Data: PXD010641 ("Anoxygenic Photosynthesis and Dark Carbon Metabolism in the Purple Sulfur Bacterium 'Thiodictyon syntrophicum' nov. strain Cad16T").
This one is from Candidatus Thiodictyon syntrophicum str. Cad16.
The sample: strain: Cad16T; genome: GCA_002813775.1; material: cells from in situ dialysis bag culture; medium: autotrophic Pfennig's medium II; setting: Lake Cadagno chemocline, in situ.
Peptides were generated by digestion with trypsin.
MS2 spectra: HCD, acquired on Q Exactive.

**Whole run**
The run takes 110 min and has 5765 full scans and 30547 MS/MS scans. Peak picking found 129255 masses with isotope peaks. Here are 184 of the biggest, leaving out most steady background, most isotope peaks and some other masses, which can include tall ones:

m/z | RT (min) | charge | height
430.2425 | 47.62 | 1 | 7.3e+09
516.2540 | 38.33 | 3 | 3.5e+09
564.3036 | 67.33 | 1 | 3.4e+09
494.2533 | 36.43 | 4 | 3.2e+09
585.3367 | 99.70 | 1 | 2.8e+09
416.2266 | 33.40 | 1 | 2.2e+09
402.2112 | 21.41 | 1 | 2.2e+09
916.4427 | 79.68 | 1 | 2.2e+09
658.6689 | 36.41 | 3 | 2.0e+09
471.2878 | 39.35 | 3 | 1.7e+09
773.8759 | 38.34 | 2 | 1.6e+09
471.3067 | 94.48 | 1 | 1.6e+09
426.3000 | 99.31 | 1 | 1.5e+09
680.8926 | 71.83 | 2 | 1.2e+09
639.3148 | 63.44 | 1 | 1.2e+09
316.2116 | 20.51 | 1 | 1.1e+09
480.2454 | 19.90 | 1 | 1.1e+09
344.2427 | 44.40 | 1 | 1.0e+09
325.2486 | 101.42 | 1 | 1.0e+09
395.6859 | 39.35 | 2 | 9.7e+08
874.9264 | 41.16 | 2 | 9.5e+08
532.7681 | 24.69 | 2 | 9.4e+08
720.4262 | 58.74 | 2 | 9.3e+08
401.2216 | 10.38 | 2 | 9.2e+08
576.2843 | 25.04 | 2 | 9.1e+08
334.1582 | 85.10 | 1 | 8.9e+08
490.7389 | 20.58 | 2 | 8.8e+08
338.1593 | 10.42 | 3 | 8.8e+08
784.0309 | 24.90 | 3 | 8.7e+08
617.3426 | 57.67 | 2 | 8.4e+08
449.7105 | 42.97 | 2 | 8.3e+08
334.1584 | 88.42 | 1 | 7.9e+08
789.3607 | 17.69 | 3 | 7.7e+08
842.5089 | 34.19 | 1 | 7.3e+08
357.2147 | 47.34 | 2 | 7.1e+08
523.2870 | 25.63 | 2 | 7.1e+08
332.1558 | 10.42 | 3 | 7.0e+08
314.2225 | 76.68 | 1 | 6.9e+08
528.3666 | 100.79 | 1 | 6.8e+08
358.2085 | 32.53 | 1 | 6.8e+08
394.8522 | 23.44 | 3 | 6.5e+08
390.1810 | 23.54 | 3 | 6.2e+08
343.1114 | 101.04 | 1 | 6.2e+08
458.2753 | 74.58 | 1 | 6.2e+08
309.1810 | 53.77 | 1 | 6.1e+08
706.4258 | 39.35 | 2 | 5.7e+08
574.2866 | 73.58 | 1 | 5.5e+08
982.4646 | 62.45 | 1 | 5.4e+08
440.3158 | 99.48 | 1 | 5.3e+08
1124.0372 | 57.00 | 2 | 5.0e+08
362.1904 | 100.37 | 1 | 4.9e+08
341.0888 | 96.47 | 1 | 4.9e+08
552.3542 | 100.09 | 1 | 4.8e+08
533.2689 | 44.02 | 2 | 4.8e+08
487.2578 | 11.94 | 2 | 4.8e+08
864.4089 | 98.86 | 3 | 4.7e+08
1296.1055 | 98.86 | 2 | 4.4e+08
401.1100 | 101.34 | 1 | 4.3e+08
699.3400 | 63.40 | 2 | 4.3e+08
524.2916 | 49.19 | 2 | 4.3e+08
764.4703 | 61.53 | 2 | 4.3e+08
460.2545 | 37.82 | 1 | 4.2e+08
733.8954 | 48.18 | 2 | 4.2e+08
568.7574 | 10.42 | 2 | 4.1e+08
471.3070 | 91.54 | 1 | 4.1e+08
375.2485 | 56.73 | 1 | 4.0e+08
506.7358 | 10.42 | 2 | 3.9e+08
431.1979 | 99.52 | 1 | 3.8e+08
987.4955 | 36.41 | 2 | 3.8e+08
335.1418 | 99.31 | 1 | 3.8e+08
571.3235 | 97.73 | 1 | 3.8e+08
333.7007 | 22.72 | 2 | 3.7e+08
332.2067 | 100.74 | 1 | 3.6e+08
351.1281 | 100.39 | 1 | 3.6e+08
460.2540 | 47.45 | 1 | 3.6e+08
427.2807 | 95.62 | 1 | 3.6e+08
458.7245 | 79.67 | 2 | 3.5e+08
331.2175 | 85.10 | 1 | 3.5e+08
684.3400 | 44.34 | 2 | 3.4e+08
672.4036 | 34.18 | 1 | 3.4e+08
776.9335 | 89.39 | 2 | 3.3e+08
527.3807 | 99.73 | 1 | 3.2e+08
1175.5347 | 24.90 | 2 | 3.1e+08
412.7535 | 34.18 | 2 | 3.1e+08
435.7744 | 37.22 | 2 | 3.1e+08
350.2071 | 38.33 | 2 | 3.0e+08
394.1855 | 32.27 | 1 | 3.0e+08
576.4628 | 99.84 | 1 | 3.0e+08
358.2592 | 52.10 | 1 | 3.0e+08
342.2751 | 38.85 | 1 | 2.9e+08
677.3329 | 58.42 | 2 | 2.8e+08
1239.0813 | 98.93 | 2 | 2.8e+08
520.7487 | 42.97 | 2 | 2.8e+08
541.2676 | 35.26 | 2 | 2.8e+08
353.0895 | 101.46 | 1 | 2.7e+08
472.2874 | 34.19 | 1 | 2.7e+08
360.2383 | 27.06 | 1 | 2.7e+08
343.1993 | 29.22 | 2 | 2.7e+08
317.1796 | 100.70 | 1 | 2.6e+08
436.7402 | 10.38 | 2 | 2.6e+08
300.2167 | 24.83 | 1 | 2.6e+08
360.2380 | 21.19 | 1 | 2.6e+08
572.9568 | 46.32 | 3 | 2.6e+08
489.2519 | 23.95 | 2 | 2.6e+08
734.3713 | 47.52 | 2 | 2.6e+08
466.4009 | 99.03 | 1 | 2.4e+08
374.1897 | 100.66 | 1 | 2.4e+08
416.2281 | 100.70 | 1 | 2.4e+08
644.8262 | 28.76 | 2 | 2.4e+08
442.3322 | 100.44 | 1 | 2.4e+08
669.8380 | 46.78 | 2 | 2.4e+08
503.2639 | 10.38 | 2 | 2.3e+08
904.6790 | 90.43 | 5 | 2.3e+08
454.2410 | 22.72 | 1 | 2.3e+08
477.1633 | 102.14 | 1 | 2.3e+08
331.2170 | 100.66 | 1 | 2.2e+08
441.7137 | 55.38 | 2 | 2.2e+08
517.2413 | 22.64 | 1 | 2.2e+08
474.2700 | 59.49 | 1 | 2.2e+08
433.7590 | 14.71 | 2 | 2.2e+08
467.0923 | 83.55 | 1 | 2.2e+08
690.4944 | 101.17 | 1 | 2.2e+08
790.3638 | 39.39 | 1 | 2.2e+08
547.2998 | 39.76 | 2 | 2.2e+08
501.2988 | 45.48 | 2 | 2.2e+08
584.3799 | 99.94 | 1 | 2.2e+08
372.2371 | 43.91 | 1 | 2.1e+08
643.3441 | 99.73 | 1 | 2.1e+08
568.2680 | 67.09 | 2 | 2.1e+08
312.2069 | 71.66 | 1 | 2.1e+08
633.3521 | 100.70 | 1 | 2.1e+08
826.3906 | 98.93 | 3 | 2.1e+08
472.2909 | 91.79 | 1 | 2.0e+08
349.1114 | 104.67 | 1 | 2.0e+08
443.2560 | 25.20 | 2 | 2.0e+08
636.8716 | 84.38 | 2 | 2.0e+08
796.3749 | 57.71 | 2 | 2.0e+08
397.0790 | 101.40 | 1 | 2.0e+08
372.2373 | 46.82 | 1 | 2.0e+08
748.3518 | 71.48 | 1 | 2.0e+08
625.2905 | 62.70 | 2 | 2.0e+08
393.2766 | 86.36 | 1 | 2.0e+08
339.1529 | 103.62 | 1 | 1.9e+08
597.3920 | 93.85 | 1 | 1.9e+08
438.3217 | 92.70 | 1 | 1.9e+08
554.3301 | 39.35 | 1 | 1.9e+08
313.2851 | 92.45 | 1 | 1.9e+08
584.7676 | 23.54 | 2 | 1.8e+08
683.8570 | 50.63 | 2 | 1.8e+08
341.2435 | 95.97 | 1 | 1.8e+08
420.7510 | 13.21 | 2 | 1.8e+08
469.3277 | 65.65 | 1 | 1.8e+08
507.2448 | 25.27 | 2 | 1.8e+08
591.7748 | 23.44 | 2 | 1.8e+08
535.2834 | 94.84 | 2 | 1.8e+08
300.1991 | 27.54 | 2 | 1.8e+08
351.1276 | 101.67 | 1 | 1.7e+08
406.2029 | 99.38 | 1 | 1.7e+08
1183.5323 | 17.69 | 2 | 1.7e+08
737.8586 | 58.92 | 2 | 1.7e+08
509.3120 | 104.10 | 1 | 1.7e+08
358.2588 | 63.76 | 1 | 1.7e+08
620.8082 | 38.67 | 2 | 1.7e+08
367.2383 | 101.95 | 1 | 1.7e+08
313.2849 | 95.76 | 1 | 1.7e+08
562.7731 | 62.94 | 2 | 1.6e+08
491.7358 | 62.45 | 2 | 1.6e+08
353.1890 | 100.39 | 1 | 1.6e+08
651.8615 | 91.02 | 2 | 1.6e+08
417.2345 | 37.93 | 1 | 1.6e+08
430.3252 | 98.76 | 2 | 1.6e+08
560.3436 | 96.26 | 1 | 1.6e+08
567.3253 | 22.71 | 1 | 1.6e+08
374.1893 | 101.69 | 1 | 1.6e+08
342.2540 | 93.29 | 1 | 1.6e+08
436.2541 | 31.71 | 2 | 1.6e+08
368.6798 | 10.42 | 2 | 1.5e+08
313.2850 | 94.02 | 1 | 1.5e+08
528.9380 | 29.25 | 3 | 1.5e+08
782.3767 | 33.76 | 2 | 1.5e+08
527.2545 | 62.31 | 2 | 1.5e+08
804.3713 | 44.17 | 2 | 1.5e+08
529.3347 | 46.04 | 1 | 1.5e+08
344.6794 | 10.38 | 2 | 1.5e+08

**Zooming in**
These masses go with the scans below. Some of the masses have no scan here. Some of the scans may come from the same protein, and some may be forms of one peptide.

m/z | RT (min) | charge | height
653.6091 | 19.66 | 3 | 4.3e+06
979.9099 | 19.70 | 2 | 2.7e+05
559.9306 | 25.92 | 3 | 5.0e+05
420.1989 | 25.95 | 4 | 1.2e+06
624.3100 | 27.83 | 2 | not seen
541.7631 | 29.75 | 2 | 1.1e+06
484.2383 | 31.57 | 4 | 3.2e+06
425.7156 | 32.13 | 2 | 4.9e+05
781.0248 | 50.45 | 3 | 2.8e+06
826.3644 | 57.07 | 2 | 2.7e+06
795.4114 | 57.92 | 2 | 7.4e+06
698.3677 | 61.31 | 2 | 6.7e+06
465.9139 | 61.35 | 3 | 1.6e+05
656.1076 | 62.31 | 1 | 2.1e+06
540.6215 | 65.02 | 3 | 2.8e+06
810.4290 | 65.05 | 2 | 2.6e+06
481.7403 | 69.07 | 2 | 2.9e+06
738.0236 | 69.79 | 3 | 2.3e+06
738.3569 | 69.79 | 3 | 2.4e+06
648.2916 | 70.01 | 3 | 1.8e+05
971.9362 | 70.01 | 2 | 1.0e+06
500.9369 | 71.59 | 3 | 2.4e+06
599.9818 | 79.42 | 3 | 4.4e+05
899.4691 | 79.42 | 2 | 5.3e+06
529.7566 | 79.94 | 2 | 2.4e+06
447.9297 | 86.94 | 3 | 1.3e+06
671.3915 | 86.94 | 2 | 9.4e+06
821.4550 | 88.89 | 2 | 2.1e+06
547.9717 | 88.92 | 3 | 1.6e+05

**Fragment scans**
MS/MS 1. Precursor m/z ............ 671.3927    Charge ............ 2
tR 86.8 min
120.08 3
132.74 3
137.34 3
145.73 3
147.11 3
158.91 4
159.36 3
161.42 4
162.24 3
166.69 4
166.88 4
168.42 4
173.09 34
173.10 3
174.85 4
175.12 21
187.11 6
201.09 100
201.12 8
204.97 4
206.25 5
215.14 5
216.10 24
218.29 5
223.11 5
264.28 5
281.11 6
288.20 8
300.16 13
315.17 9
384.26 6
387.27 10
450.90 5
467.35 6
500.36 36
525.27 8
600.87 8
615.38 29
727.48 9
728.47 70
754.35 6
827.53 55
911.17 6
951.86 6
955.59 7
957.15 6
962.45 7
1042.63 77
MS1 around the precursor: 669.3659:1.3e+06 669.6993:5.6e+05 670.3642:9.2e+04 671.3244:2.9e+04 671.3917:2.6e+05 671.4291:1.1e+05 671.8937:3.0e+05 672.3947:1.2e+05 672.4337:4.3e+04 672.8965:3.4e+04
Interpretation: AEVSQVLDLVIR
Estimated confidence: confident, 99%
Source protein: Chaperone protein HtpG (htpG, A0A2K8U5H4, Candidatus Thiodictyon)
Explained peaks: 175.12 = y1, 288.20 = y2, 387.27 = y3, 500.36 = y4, 615.38 = y5, 728.47 = y6, 827.53 = y7, 955.59 = y8, 1042.63 = y9, 201.09 = b2, 300.16 = b3, 173.09 = a2, 187.11 = int VS, 216.10 = int SQ, 315.17 = int VSQ

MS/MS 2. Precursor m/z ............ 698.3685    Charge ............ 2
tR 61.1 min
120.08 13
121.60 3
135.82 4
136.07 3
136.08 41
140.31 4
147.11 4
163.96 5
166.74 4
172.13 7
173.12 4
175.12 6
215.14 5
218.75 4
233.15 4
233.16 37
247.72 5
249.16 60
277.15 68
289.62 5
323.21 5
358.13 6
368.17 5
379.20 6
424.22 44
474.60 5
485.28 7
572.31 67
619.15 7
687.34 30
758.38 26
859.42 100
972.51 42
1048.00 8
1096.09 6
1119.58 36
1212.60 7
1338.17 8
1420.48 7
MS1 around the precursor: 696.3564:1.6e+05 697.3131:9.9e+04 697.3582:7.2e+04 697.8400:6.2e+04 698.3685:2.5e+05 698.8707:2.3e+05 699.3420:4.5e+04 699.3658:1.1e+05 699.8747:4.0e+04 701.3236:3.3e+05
Interpretation: IYFITADSPAAAR
Estimated confidence: confident, 99%
Source protein: Chaperone protein HtpG (htpG, A0A2K8U5H4, Candidatus Thiodictyon)
Explained peaks: 175.12 = y1, 485.28 = y5, 572.31 = y6, 687.34 = y7, 758.38 = y8, 859.42 = y9, 972.51 = y10, 1119.58 = y11, 277.15 = b2, 424.22 = b3, 249.16 = a2, 215.14 = int IT, 120.08 = imm F, 136.08 = imm Y

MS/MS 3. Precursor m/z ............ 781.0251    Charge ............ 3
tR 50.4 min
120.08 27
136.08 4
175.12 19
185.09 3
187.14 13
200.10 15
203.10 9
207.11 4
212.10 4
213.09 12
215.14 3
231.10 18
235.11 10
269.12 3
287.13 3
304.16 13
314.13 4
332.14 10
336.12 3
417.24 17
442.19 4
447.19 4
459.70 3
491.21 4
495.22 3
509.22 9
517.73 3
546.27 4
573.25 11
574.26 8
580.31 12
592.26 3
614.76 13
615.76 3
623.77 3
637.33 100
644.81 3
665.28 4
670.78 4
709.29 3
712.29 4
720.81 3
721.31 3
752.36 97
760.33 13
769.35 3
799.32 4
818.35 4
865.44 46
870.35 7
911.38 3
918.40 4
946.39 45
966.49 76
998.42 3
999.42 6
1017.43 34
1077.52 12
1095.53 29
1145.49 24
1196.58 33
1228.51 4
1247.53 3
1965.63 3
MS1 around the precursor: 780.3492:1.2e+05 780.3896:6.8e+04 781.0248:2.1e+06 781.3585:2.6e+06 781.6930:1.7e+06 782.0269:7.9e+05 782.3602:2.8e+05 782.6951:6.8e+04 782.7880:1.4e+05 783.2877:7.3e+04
Interpretation: FSTTHGEGEAQTETLDGYIER
Estimated confidence: confident, 99%
Source protein: Chaperone protein HtpG (htpG, A0A2K8U5H4, Candidatus Thiodictyon)
Explained peaks: 175.12 = y1, 304.16 = y2, 417.24 = y3, 580.31 = y4, 637.33 = y5, 752.36 = y6, 865.44 = y7, 966.49 = y8, 1095.53 = y9, 1196.58 = y10, 235.11 = b2, 574.26 = b5, 760.33 = b7, 946.39 = b9, 1017.43 = b10, 509.22 = b10++, 1145.49 = b11, 573.25 = b11++, 623.77 = b12++, 287.13 = y2-NH3, 1077.52 = y9-H2O, 999.42 = b10-H2O, 1228.51 = b12-H2O, 614.76 = b12-H2O++, 207.11 = a2, 546.27 = a5, 918.40 = a9, 185.09 = int TT-H2O, 187.14 = int TL-CO, 200.10 = int AQ, 203.10 = int TT, 213.09 = int TE-H2O, 215.14 = int TL, 231.10 = int TE, 314.13 = int TET-H2O, 332.14 = int TET, 336.12 = int DGY, 120.08 = imm F, 136.08 = imm Y

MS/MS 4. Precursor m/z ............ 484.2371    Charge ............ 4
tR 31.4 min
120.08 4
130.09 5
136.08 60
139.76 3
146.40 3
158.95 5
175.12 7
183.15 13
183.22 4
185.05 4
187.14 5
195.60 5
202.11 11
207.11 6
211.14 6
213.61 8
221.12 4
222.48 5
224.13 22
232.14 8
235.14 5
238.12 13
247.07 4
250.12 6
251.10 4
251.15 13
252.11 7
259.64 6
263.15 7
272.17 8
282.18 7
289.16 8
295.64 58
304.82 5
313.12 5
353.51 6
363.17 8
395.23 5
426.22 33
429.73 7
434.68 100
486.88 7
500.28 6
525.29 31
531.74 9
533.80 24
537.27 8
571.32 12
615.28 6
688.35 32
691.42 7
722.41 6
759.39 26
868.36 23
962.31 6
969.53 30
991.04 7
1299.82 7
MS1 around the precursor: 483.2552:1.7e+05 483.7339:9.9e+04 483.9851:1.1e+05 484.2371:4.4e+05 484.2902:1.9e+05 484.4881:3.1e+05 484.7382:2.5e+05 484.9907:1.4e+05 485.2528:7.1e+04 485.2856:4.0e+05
Interpretation: HLSHDYDPPLAYVHNR
Estimated confidence: confident, 99%
Source protein: Chaperone protein HtpG (htpG, A0A2K8U5H4, Candidatus Thiodictyon)
Explained peaks: 175.12 = y1, 289.16 = y2, 426.22 = y3, 213.61 = y3++, 525.29 = y4, 263.15 = y4++, 688.35 = y5, 759.39 = y6, 969.53 = y8, 533.80 = y9++, 251.15 = b2, 238.12 = b4++, 295.64 = b5++, 868.36 = b7, 434.68 = b7++, 531.74 = b9++, 183.15 = int PL-CO, 211.14 = int PL, 252.11 = int HN, 282.18 = int PLA, 136.08 = imm Y

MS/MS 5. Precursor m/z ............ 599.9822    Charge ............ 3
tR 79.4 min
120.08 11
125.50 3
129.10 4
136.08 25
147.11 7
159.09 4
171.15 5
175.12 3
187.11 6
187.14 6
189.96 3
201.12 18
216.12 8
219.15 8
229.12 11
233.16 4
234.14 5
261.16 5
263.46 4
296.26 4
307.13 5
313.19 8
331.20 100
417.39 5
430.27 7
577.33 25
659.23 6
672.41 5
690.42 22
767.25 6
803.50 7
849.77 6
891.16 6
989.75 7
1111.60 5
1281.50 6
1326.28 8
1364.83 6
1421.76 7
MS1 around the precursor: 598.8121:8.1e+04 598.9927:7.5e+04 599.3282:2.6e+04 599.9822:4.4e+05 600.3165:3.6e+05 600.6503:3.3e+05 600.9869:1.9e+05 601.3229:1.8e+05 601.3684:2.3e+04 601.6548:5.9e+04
Interpretation: VEGTNEYTTLLFVPSK
Estimated confidence: confident, 99%
Source protein: Chaperone protein HtpG (htpG, A0A2K8U5H4, Candidatus Thiodictyon)
Explained peaks: 147.11 = y1, 234.14 = y2, 331.20 = y3, 430.27 = y4, 577.33 = y5, 690.42 = y6, 803.50 = y7, 229.12 = b2, 129.10 = y1-H2O, 313.19 = y3-H2O, 672.41 = y6-H2O, 201.12 = a2, 233.16 = int LF-CO, 261.16 = int LF, 120.08 = imm F, 136.08 = imm Y

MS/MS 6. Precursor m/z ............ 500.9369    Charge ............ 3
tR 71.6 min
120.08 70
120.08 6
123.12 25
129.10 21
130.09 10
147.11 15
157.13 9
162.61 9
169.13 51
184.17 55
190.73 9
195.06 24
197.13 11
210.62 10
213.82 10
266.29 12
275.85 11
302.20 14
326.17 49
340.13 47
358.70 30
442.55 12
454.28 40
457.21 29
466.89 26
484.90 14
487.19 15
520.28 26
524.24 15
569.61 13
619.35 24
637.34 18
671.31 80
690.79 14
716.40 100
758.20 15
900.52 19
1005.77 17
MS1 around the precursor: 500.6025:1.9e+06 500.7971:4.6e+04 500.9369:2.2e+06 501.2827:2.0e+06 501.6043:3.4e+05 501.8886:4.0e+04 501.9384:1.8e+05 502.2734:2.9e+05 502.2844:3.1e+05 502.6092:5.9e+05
Interpretation: FSDHIALPVEMLK picked at isotope +1
Estimated confidence: confident, 99%
Source protein: Chaperone protein HtpG (htpG, A0A2K8U5H4, Candidatus Thiodictyon)
Explained peaks: 147.11 = y1, 520.28 = y4, 619.35 = y5, 716.40 = y6, 358.70 = y6++, 900.52 = y8, 487.19 = b4, 671.31 = b6, 129.10 = y1-H2O, 130.09 = y1-NH3, 326.17 = int PVE, 340.13 = int SDH, 457.21 = int PVEM, 120.08 = imm F

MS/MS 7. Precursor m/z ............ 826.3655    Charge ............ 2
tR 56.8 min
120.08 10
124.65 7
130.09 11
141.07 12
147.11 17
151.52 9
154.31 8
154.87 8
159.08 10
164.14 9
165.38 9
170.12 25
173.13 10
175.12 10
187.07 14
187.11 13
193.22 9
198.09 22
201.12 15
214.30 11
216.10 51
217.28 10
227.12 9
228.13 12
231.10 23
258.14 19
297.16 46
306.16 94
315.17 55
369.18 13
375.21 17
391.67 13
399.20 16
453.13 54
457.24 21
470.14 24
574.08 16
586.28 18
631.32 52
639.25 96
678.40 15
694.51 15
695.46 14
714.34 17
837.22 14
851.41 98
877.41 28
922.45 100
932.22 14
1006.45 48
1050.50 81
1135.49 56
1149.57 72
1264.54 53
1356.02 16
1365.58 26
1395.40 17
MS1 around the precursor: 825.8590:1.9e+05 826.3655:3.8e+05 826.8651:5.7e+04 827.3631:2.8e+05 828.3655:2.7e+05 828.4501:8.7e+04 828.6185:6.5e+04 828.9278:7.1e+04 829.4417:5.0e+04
Interpretation: ADVTEEEYQEFYK picked at isotope +1
Estimated confidence: confident, 99%
Source protein: Chaperone protein HtpG (htpG, A0A2K8U5H4, Candidatus Thiodictyon)
Explained peaks: 147.11 = y1, 457.24 = y3, 586.28 = y4, 714.34 = y5, 877.41 = y6, 1006.45 = y7, 1135.49 = y8, 1264.54 = y9, 1365.58 = y10, 187.07 = b2, 130.09 = y1-NH3, 369.18 = b4-H2O, 159.08 = a2, 258.14 = a3, 120.08 = imm F

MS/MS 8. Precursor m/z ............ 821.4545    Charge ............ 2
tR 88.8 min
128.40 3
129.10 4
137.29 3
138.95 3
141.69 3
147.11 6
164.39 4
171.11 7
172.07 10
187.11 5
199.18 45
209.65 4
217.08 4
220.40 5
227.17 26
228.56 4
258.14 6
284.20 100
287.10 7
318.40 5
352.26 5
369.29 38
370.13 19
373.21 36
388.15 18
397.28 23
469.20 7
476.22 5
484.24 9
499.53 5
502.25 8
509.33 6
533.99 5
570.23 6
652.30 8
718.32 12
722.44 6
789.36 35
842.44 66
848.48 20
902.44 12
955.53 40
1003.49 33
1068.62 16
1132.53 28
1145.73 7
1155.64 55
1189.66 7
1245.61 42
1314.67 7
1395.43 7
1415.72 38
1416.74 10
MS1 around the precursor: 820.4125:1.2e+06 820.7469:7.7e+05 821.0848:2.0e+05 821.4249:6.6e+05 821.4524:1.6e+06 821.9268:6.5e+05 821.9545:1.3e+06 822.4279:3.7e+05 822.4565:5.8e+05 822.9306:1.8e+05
Interpretation: ILGLLETLATDEPEK
Estimated confidence: confident, 99%
Source protein: Chaperone protein HtpG (htpG, A0A2K8U5H4, Candidatus Thiodictyon)
Explained peaks: 147.11 = y1, 373.21 = y3, 502.25 = y4, 718.32 = y6, 789.36 = y7, 902.44 = y8, 1003.49 = y9, 1132.53 = y10, 1245.61 = y11, 1415.72 = y13, 227.17 = b2, 284.20 = b3, 397.28 = b4, 129.10 = y1-H2O, 258.14 = y2-H2O, 484.24 = y4-H2O, 722.44 = b7-H2O, 199.18 = a2, 369.29 = a4, 171.11 = int LG, 217.08 = int TD
Probably co-isolated: NGDTVSLIGFGTFSVK [z=2] - 172.07 = b2, 287.10 = b3, 388.15 = b4, 842.44 = y8, 1155.64 = y11

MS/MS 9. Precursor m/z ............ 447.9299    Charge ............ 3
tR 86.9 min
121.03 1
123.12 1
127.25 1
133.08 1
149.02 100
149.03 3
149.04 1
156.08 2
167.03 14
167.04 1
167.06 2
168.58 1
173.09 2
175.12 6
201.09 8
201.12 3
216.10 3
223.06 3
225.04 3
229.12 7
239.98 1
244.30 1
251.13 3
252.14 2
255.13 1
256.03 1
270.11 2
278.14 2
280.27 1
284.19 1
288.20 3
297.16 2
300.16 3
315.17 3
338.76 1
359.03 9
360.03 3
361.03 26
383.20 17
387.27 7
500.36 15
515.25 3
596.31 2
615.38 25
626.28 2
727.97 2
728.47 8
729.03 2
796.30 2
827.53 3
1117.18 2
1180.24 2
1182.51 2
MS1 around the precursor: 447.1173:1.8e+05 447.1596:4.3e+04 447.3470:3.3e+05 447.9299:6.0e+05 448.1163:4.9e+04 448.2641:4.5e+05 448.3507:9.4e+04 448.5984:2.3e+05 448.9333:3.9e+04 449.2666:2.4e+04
The same neutral mass as scan 1, at another charge and at about the same time. Recurring here: that scan's b3, y1, y2, y3, y4, y5, y6 and y7.
Interpretation: AEVSQVLDLVIR
Estimated confidence: confident, 99%
Source protein: Chaperone protein HtpG (htpG, A0A2K8U5H4, Candidatus Thiodictyon)
Explained peaks: 175.12 = y1, 288.20 = y2, 387.27 = y3, 500.36 = y4, 615.38 = y5, 728.47 = y6, 827.53 = y7, 201.09 = b2, 300.16 = b3, 515.25 = b5, 596.31 = b6-H2O, 173.09 = a2, 297.16 = int VSQ-H2O, 315.17 = int VSQ

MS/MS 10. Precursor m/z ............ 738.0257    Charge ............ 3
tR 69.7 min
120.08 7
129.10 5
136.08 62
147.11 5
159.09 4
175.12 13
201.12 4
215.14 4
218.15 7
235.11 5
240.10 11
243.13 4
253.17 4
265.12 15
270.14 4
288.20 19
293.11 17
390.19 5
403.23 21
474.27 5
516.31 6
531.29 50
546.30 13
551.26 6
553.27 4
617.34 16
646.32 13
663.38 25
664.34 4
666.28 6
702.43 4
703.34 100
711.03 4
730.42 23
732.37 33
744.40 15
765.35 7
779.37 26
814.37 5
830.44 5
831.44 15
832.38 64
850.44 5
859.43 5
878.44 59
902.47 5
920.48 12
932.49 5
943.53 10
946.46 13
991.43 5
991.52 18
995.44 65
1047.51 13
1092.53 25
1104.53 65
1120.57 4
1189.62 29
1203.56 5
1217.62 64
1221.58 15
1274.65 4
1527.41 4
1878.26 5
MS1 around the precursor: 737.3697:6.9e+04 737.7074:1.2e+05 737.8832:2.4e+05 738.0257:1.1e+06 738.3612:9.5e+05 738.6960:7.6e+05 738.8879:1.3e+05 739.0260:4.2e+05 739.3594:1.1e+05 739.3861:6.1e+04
Interpretation: LRFEALSDDGLYEGDGGELR
Estimated confidence: confident, 99%
Source protein: Chaperone protein HtpG (htpG, A0A2K8U5H4, Candidatus Thiodictyon)
Explained peaks: 175.12 = y1, 288.20 = y2, 474.27 = y4, 531.29 = y5, 646.32 = y6, 703.34 = y7, 832.38 = y8, 995.44 = y9, 546.30 = b4, 617.34 = b5, 730.42 = b6, 932.49 = b8, 1047.51 = b9, 1104.53 = b10, 1217.62 = b11, 814.37 = y8-H2O, 253.17 = b2-NH3, 702.43 = a6, 1189.62 = a11, 201.12 = int LS, 215.14 = int EL-CO, 243.13 = int EL, 265.12 = int YE-CO, 293.11 = int YE, 120.08 = imm F, 136.08 = imm Y

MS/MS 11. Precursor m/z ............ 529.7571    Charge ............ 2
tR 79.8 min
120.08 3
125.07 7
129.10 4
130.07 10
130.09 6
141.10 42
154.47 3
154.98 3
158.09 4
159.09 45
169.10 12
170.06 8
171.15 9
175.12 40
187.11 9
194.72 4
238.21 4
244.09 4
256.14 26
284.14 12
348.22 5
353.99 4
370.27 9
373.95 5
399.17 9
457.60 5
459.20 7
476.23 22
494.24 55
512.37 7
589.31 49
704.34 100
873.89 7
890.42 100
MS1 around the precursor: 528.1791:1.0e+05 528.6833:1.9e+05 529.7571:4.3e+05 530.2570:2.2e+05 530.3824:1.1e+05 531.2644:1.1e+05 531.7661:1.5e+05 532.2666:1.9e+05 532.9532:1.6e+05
Interpretation: APWDLWDR
Estimated confidence: confident, 99%
Source protein: Chaperone protein HtpG (htpG, A0A2K8U5H4, Candidatus Thiodictyon)
Explained peaks: 175.12 = y1, 476.23 = y3, 589.31 = y4, 704.34 = y5, 890.42 = y6, 494.24 = y7++, 169.10 = b2, 158.09 = y1-NH3, 459.20 = y3-NH3, 141.10 = a2, 256.14 = int PW-CO, 284.14 = int PW, 399.17 = int PWD, 159.09 = imm W

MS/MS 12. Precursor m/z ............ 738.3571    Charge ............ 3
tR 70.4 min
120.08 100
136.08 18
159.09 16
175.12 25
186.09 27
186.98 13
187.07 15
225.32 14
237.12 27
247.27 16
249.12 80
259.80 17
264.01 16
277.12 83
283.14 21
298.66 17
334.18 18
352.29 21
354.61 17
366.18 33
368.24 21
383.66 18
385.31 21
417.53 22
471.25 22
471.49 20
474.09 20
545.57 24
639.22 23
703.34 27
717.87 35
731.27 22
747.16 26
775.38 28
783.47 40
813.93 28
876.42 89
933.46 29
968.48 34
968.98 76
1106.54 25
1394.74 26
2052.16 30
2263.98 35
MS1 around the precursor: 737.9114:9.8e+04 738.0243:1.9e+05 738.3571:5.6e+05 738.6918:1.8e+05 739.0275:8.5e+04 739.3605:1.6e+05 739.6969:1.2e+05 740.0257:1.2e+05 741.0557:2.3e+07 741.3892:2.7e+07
Interpretation: FEALSDDGLYEGDGGELRIR picked at isotope +1
Estimated confidence: fairly confident, 90%
Source protein: Chaperone protein HtpG (htpG, A0A2K8U5H4, Candidatus Thiodictyon)
Explained peaks: 175.12 = y1, 717.87 = y13++, 775.38 = y14++, 876.42 = y16++, 968.48 = y18++, 277.12 = b2, 249.12 = a2, 334.18 = int GLY, 120.08 = imm F, 136.08 = imm Y, 968.98 = y18++ iso1

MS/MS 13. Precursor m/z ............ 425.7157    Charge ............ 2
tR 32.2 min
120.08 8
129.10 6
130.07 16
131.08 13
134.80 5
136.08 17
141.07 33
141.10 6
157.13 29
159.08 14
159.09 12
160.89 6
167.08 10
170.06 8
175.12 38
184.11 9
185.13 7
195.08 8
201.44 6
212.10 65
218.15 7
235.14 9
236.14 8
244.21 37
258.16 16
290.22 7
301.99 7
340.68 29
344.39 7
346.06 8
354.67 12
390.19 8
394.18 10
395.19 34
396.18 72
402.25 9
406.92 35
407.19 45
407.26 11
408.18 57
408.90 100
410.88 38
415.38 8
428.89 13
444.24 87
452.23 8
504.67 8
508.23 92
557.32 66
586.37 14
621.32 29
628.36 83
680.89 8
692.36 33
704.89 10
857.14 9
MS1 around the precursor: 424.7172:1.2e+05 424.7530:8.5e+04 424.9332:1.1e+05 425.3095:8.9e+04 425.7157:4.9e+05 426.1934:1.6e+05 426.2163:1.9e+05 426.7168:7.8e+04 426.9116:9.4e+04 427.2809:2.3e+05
Interpretation: GTALWM(ox)R
Estimated confidence: leaning, 75%
Source protein: Chaperone protein HtpG (htpG, A0A2K8U5H4, Candidatus Thiodictyon), if the peptide is right
Explained peaks: 175.12 = y1, 508.23 = y3, 621.32 = y4, 692.36 = y5, 159.08 = b2, 258.16 = y2-CH4SO, 444.24 = y3-CH4SO, 557.32 = y4-CH4SO, 628.36 = y5-CH4SO, 141.07 = b2-H2O, 212.10 = b3-H2O, 131.08 = a2, 159.09 = imm W

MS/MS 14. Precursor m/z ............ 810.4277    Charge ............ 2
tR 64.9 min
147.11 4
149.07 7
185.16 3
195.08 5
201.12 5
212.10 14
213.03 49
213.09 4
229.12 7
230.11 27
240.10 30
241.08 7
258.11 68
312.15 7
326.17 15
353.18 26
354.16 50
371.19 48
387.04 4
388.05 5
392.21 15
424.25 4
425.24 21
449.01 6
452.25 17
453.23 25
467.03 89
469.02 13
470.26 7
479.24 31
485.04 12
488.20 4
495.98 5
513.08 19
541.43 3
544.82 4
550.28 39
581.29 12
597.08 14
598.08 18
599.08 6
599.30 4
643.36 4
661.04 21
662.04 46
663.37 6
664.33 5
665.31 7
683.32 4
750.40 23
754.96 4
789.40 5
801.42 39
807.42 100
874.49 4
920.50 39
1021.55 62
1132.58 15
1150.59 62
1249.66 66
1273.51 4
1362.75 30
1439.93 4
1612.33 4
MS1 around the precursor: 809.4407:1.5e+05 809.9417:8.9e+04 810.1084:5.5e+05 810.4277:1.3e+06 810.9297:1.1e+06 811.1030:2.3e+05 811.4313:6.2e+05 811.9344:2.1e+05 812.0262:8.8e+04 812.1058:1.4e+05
Interpretation: QEIVETIGSIASSGTK
Estimated confidence: confident, 99%
Source protein: Chaperone protein HtpG (htpG, A0A2K8U5H4, Candidatus Thiodictyon)
Explained peaks: 147.11 = y1, 392.21 = y4, 479.24 = y5, 550.28 = y6, 663.37 = y7, 750.40 = y8, 807.42 = y9, 920.50 = y10, 1021.55 = y11, 1150.59 = y12, 1249.66 = y13, 1362.75 = y14, 258.11 = b2, 371.19 = b3, 470.26 = b4, 599.30 = b5, 789.40 = y9-H2O, 1132.58 = y12-H2O, 240.10 = b2-H2O, 241.08 = b2-NH3, 353.18 = b3-H2O, 354.16 = b3-NH3, 452.25 = b4-H2O, 453.23 = b4-NH3, 581.29 = b5-H2O, 683.32 = b6-NH3, 230.11 = a2, 801.42 = prec-H2O++, 201.12 = int SI, 229.12 = int VE

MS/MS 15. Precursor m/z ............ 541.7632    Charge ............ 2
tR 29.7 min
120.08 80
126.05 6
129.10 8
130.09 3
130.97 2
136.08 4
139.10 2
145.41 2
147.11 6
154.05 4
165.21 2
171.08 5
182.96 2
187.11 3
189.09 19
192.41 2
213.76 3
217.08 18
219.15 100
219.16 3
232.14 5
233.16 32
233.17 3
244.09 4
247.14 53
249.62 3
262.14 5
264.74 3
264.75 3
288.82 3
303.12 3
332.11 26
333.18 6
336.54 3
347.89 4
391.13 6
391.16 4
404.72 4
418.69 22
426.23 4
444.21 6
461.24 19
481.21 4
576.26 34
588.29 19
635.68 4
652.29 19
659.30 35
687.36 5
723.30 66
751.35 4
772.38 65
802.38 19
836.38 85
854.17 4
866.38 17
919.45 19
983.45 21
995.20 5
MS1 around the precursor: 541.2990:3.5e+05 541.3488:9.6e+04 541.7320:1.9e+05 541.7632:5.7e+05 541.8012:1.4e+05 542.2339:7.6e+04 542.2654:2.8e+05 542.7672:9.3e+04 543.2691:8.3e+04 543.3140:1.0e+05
Interpretation: VFIM(ox)DQADK
Estimated confidence: confident, 99%
Source protein: Chaperone protein HtpG (htpG, A0A2K8U5H4, Candidatus Thiodictyon)
Explained peaks: 147.11 = y1, 262.14 = y2, 333.18 = y3, 461.24 = y4, 576.26 = y5, 723.30 = y6, 836.38 = y7, 418.69 = y7++, 983.45 = y8, 247.14 = b2, 129.10 = y1-H2O, 130.09 = y1-NH3, 444.21 = y4-NH3, 659.30 = y6-CH4SO, 772.38 = y7-CH4SO, 919.45 = y8-CH4SO, 219.15 = a2, 244.09 = int DQ, 391.13 = int M(ox)DQ, 120.08 = imm F

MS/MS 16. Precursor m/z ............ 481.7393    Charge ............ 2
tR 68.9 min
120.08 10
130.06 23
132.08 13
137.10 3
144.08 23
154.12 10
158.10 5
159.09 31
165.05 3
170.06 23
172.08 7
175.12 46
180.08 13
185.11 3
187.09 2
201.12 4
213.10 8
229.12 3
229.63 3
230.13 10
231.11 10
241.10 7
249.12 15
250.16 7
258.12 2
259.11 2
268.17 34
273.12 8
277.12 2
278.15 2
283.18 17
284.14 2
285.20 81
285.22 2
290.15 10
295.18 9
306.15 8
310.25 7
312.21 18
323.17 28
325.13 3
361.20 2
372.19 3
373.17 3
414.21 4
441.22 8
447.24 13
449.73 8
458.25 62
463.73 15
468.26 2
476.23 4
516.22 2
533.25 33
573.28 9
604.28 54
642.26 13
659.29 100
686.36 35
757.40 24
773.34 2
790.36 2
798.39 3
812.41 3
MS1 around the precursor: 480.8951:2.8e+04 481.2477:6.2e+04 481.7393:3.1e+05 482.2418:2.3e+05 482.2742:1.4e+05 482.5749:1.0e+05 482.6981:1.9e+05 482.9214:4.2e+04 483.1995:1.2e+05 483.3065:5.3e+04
Interpretation: EFLDPWR
Estimated confidence: fairly confident, 90%
Source protein: Chaperone protein HtpG (htpG, A0A2K8U5H4, Candidatus Thiodictyon)
Explained peaks: 175.12 = y1, 361.20 = y2, 458.25 = y3, 573.28 = y4, 686.36 = y5, 277.12 = b2, 441.22 = y3-NH3, 259.11 = b2-H2O, 372.19 = b3-H2O, 249.12 = a2, 120.08 = imm F, 159.09 = imm W

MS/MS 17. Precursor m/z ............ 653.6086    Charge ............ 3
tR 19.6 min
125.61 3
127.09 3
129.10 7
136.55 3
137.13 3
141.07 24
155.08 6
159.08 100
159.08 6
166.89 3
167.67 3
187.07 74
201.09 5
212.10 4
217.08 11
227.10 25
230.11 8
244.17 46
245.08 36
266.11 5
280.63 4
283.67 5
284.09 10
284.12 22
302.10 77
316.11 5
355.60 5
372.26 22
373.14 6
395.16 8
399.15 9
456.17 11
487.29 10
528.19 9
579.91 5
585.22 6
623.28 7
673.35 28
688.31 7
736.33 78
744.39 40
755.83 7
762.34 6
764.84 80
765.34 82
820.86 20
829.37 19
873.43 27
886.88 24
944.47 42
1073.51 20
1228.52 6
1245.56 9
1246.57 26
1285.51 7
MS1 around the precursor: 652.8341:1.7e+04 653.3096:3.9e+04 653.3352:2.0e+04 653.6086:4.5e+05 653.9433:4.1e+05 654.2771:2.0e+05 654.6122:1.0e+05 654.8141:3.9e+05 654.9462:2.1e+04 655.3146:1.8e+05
Interpretation: DADEGPEGDEAEAGEDKPK
Estimated confidence: confident, 99%
Source protein: Chaperone protein HtpG (htpG, A0A2K8U5H4, Candidatus Thiodictyon)
Explained peaks: 244.17 = y2, 372.26 = y3, 487.29 = y4, 673.35 = y6, 744.39 = y7, 873.43 = y8, 944.47 = y9, 1073.51 = y10, 1245.56 = y12, 623.28 = y12++, 736.33 = y14++, 764.84 = y15++, 829.37 = y16++, 886.88 = y17++, 187.07 = b2, 302.10 = b3, 585.22 = b6, 129.10 = y1-H2O, 755.83 = y15-H2O++, 820.86 = y16-NH3++, 284.09 = b3-H2O, 159.08 = a2, 127.09 = int GP-CO, 155.08 = int GP, 201.09 = int EA, 217.08 = int DE-CO, 227.10 = int PE, 245.08 = int DE, 266.11 = int EGP-H2O, 284.12 = int EGP, 316.11 = int ADE, 373.14 = int ADEG, 399.15 = int DEGP, 528.19 = int PEGDE, 765.34 = y15++ iso1

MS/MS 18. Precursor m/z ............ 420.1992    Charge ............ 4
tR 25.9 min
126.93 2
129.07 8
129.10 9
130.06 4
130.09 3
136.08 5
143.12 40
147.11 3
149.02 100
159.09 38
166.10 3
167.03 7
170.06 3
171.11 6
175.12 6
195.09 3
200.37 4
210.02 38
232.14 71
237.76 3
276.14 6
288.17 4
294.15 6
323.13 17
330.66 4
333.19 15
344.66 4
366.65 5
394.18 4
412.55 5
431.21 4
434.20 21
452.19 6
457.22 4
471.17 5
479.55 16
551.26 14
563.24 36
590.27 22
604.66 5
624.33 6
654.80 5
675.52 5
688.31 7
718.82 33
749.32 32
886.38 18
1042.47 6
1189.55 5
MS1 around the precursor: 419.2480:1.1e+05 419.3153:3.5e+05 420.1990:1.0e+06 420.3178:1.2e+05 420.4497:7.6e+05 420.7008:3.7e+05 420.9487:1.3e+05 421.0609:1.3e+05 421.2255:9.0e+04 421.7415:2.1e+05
Interpretation: AGLGAEHGVHWESDGR
Estimated confidence: confident, 99%
Source protein: Chaperone protein HtpG (htpG, A0A2K8U5H4, Candidatus Thiodictyon)
Explained peaks: 175.12 = y1, 232.14 = y2, 434.20 = y4, 563.24 = y5, 749.32 = y6, 886.38 = y7, 1042.47 = y9, 590.27 = y10++, 718.82 = y13++, 479.55 = y13+++, 129.07 = b2, 366.65 = y6-NH3++, 143.12 = int GL-CO, 171.11 = int GL, 195.09 = int HG, 294.15 = int HGV, 431.21 = int HGVH, 159.09 = imm W

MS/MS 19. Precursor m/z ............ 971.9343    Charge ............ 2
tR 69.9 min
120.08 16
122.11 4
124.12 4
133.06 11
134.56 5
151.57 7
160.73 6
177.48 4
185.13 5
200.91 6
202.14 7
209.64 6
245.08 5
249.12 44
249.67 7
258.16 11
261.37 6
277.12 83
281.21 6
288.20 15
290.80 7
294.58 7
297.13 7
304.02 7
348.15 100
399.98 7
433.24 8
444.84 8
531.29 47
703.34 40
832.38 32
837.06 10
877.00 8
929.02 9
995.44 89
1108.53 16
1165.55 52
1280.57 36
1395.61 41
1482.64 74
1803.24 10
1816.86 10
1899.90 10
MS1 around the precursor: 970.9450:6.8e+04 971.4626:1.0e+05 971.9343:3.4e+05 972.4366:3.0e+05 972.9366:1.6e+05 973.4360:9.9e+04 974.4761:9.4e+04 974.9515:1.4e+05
Against scan 10, the neutral mass is about 269.20 Da lighter. The peaks in common include scan 10's y2, y5, y7, y8 and y9.
Interpretation: FEALSDDGLYEGDGGELR
Estimated confidence: confident, 99%
Source protein: Chaperone protein HtpG (htpG, A0A2K8U5H4, Candidatus Thiodictyon)
Explained peaks: 288.20 = y2, 531.29 = y5, 703.34 = y7, 832.38 = y8, 995.44 = y9, 1108.53 = y10, 1165.55 = y11, 1280.57 = y12, 1395.61 = y13, 1482.64 = y14, 277.12 = b2, 348.15 = b3, 249.12 = a2, 185.13 = int AL, 120.08 = imm F

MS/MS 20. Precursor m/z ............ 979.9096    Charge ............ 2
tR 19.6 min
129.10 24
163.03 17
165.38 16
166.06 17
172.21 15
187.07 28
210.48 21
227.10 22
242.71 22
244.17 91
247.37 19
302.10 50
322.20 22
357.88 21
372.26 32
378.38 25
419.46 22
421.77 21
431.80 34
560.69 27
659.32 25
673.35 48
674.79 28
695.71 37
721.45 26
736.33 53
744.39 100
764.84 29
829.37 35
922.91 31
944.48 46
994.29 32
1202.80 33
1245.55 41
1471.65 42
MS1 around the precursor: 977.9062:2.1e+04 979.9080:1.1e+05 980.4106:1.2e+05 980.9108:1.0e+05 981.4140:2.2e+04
The same neutral mass as scan 17, in a different charge state and at about the same time. The peaks in common include scan 17's y3, y6, y7, y9, y12, y14++, y15++ and y16++.
Interpretation: DADEGPEGDEAEAGEDKPK
Estimated confidence: confident, 99%
Source protein: Chaperone protein HtpG (htpG, A0A2K8U5H4, Candidatus Thiodictyon)
Explained peaks: 244.17 = y2, 372.26 = y3, 673.35 = y6, 744.39 = y7, 944.48 = y9, 1245.55 = y12, 1471.65 = y14, 736.33 = y14++, 764.84 = y15++, 829.37 = y16++, 187.07 = b2, 302.10 = b3, 129.10 = y1-H2O, 227.10 = int PE

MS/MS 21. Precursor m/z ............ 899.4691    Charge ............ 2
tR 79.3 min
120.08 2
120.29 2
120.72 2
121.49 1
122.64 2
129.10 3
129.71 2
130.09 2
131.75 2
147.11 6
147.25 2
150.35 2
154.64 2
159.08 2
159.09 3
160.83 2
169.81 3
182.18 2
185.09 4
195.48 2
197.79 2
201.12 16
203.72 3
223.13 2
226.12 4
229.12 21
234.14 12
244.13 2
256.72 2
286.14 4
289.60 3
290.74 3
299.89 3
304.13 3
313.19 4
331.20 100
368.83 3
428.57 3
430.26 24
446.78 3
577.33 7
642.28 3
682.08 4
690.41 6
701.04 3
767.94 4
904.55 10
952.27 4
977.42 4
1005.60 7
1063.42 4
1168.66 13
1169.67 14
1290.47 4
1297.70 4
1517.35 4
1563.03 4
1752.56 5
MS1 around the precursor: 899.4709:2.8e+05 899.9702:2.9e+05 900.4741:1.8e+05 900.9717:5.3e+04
Same neutral mass as scan 5, in a different charge state and at about the same time. Shared peaks include that scan's b2, y1, y2, y3, y4, y5 and y6.
Interpretation: VEGTNEYTTLLFVPSK
Estimated confidence: confident, 99%
Source protein: Chaperone protein HtpG (htpG, A0A2K8U5H4, Candidatus Thiodictyon)
Explained peaks: 147.11 = y1, 234.14 = y2, 331.20 = y3, 430.26 = y4, 577.33 = y5, 690.41 = y6, 904.55 = y8, 1005.60 = y9, 1168.66 = y10, 1297.70 = y11, 229.12 = b2, 286.14 = b3, 129.10 = y1-H2O, 130.09 = y1-NH3, 313.19 = y3-H2O, 977.42 = b9-H2O, 201.12 = a2, 159.08 = int GT, 185.09 = int PS, 120.08 = imm F, 1169.67 = y10 iso1

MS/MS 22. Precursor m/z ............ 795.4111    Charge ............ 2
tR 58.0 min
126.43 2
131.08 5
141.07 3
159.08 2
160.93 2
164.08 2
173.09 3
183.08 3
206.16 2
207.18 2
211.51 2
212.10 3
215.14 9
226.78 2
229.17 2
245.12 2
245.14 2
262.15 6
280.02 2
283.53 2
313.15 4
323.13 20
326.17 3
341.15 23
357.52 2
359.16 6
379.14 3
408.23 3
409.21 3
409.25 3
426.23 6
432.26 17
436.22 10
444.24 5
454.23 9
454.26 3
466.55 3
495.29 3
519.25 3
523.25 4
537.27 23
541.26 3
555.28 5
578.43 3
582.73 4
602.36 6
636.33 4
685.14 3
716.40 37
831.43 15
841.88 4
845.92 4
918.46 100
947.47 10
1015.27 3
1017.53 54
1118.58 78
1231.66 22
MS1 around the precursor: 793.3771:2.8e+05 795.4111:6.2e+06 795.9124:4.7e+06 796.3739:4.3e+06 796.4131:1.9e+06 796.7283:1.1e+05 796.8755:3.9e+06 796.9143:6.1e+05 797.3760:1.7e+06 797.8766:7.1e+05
Interpretation: EAGTLTVSDNGIGLSR
Estimated confidence: confident, 99%
Source protein: Chaperone protein HtpG (htpG, A0A2K8U5H4, Candidatus Thiodictyon)
Explained peaks: 262.15 = y2, 432.26 = y4, 602.36 = y6, 716.40 = y7, 831.43 = y8, 918.46 = y9, 1017.53 = y10, 1118.58 = y11, 1231.66 = y12, 359.16 = b4, 245.12 = y2-NH3, 183.08 = b2-H2O, 341.15 = b4-H2O, 454.23 = b5-H2O, 555.28 = b6-H2O, 173.09 = a2, 131.08 = int GT-CO, 141.07 = int GT-H2O, 159.08 = int GT, 215.14 = int TL

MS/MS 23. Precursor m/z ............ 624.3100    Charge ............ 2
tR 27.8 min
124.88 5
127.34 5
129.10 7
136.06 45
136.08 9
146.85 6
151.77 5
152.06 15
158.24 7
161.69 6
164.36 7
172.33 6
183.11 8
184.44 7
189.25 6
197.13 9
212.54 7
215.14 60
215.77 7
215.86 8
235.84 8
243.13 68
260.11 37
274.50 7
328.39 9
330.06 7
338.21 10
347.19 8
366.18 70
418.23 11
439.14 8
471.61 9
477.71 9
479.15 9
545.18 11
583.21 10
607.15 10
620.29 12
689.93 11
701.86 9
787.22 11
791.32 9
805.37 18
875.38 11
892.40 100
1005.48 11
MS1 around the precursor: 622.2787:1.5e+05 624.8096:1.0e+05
Interpretation: ELISNASDAAEK
Estimated confidence: confident, 99%
Source protein: Chaperone protein HtpG (htpG, A0A2K8U5H4, Candidatus Thiodictyon)
Explained peaks: 347.19 = y3, 418.23 = y4, 620.29 = y6, 805.37 = y8, 892.40 = y9, 1005.48 = y10, 243.13 = b2, 129.10 = y1-H2O, 875.38 = y9-NH3, 338.21 = b3-H2O, 215.14 = a2

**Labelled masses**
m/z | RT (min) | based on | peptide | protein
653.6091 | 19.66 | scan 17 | DADEGPEGDEAEAGEDKPK | htpG
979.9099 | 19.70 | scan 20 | DADEGPEGDEAEAGEDKPK | htpG
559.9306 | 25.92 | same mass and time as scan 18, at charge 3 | AGLGAEHGVHWESDGR | htpG
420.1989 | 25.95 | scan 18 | AGLGAEHGVHWESDGR | htpG
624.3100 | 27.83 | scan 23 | ELISNASDAAEK | htpG
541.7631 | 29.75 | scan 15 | VFIM(ox)DQADK | htpG
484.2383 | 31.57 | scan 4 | HLSHDYDPPLAYVHNR | htpG
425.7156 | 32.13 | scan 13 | GTALWM(ox)R (uncertain) | htpG, if the peptide is right
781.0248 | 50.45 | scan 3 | FSTTHGEGEAQTETLDGYIER | htpG
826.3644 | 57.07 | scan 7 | ADVTEEEYQEFYK picked at isotope +1 | htpG
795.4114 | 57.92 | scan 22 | EAGTLTVSDNGIGLSR | htpG
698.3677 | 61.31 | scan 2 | IYFITADSPAAAR | htpG
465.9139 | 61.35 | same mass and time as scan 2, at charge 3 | IYFITADSPAAAR | htpG
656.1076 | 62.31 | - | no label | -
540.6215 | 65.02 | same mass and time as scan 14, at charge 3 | QEIVETIGSIASSGTK | htpG
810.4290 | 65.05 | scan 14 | QEIVETIGSIASSGTK | htpG
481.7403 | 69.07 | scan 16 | EFLDPWR | htpG
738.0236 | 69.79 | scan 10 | LRFEALSDDGLYEGDGGELR | htpG
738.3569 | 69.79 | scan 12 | FEALSDDGLYEGDGGELRIR picked at isotope +1 | htpG
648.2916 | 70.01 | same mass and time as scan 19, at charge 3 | FEALSDDGLYEGDGGELR | htpG
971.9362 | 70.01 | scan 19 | FEALSDDGLYEGDGGELR | htpG
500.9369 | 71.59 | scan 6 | FSDHIALPVEMLK picked at isotope +1 | htpG
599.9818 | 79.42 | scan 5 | VEGTNEYTTLLFVPSK | htpG
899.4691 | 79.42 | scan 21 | VEGTNEYTTLLFVPSK | htpG
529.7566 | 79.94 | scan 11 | APWDLWDR | htpG
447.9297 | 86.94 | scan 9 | AEVSQVLDLVIR | htpG
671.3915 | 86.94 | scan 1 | AEVSQVLDLVIR | htpG
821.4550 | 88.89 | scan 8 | ILGLLETLATDEPEK | htpG
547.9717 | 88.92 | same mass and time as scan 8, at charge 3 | ILGLLETLATDEPEK | htpG

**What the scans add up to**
- Scans 1, 2, 3, 4, 5, 6, 7, 8, 9, 10, 11, 12, 14, 15, 16, 17, 18, 19, 20, 21, 22 and 23: 19 peptides of Chaperone protein HtpG (htpG, A0A2K8U5H4, Candidatus Thiodictyon). These scans cover residues 14-25, 37-70, 76-107, 148-163, 190-196, 204-235, 256-308, 321-329, 373-387, 419-439 and 447-459 of its 653 residues. Scan 13 may belong here too.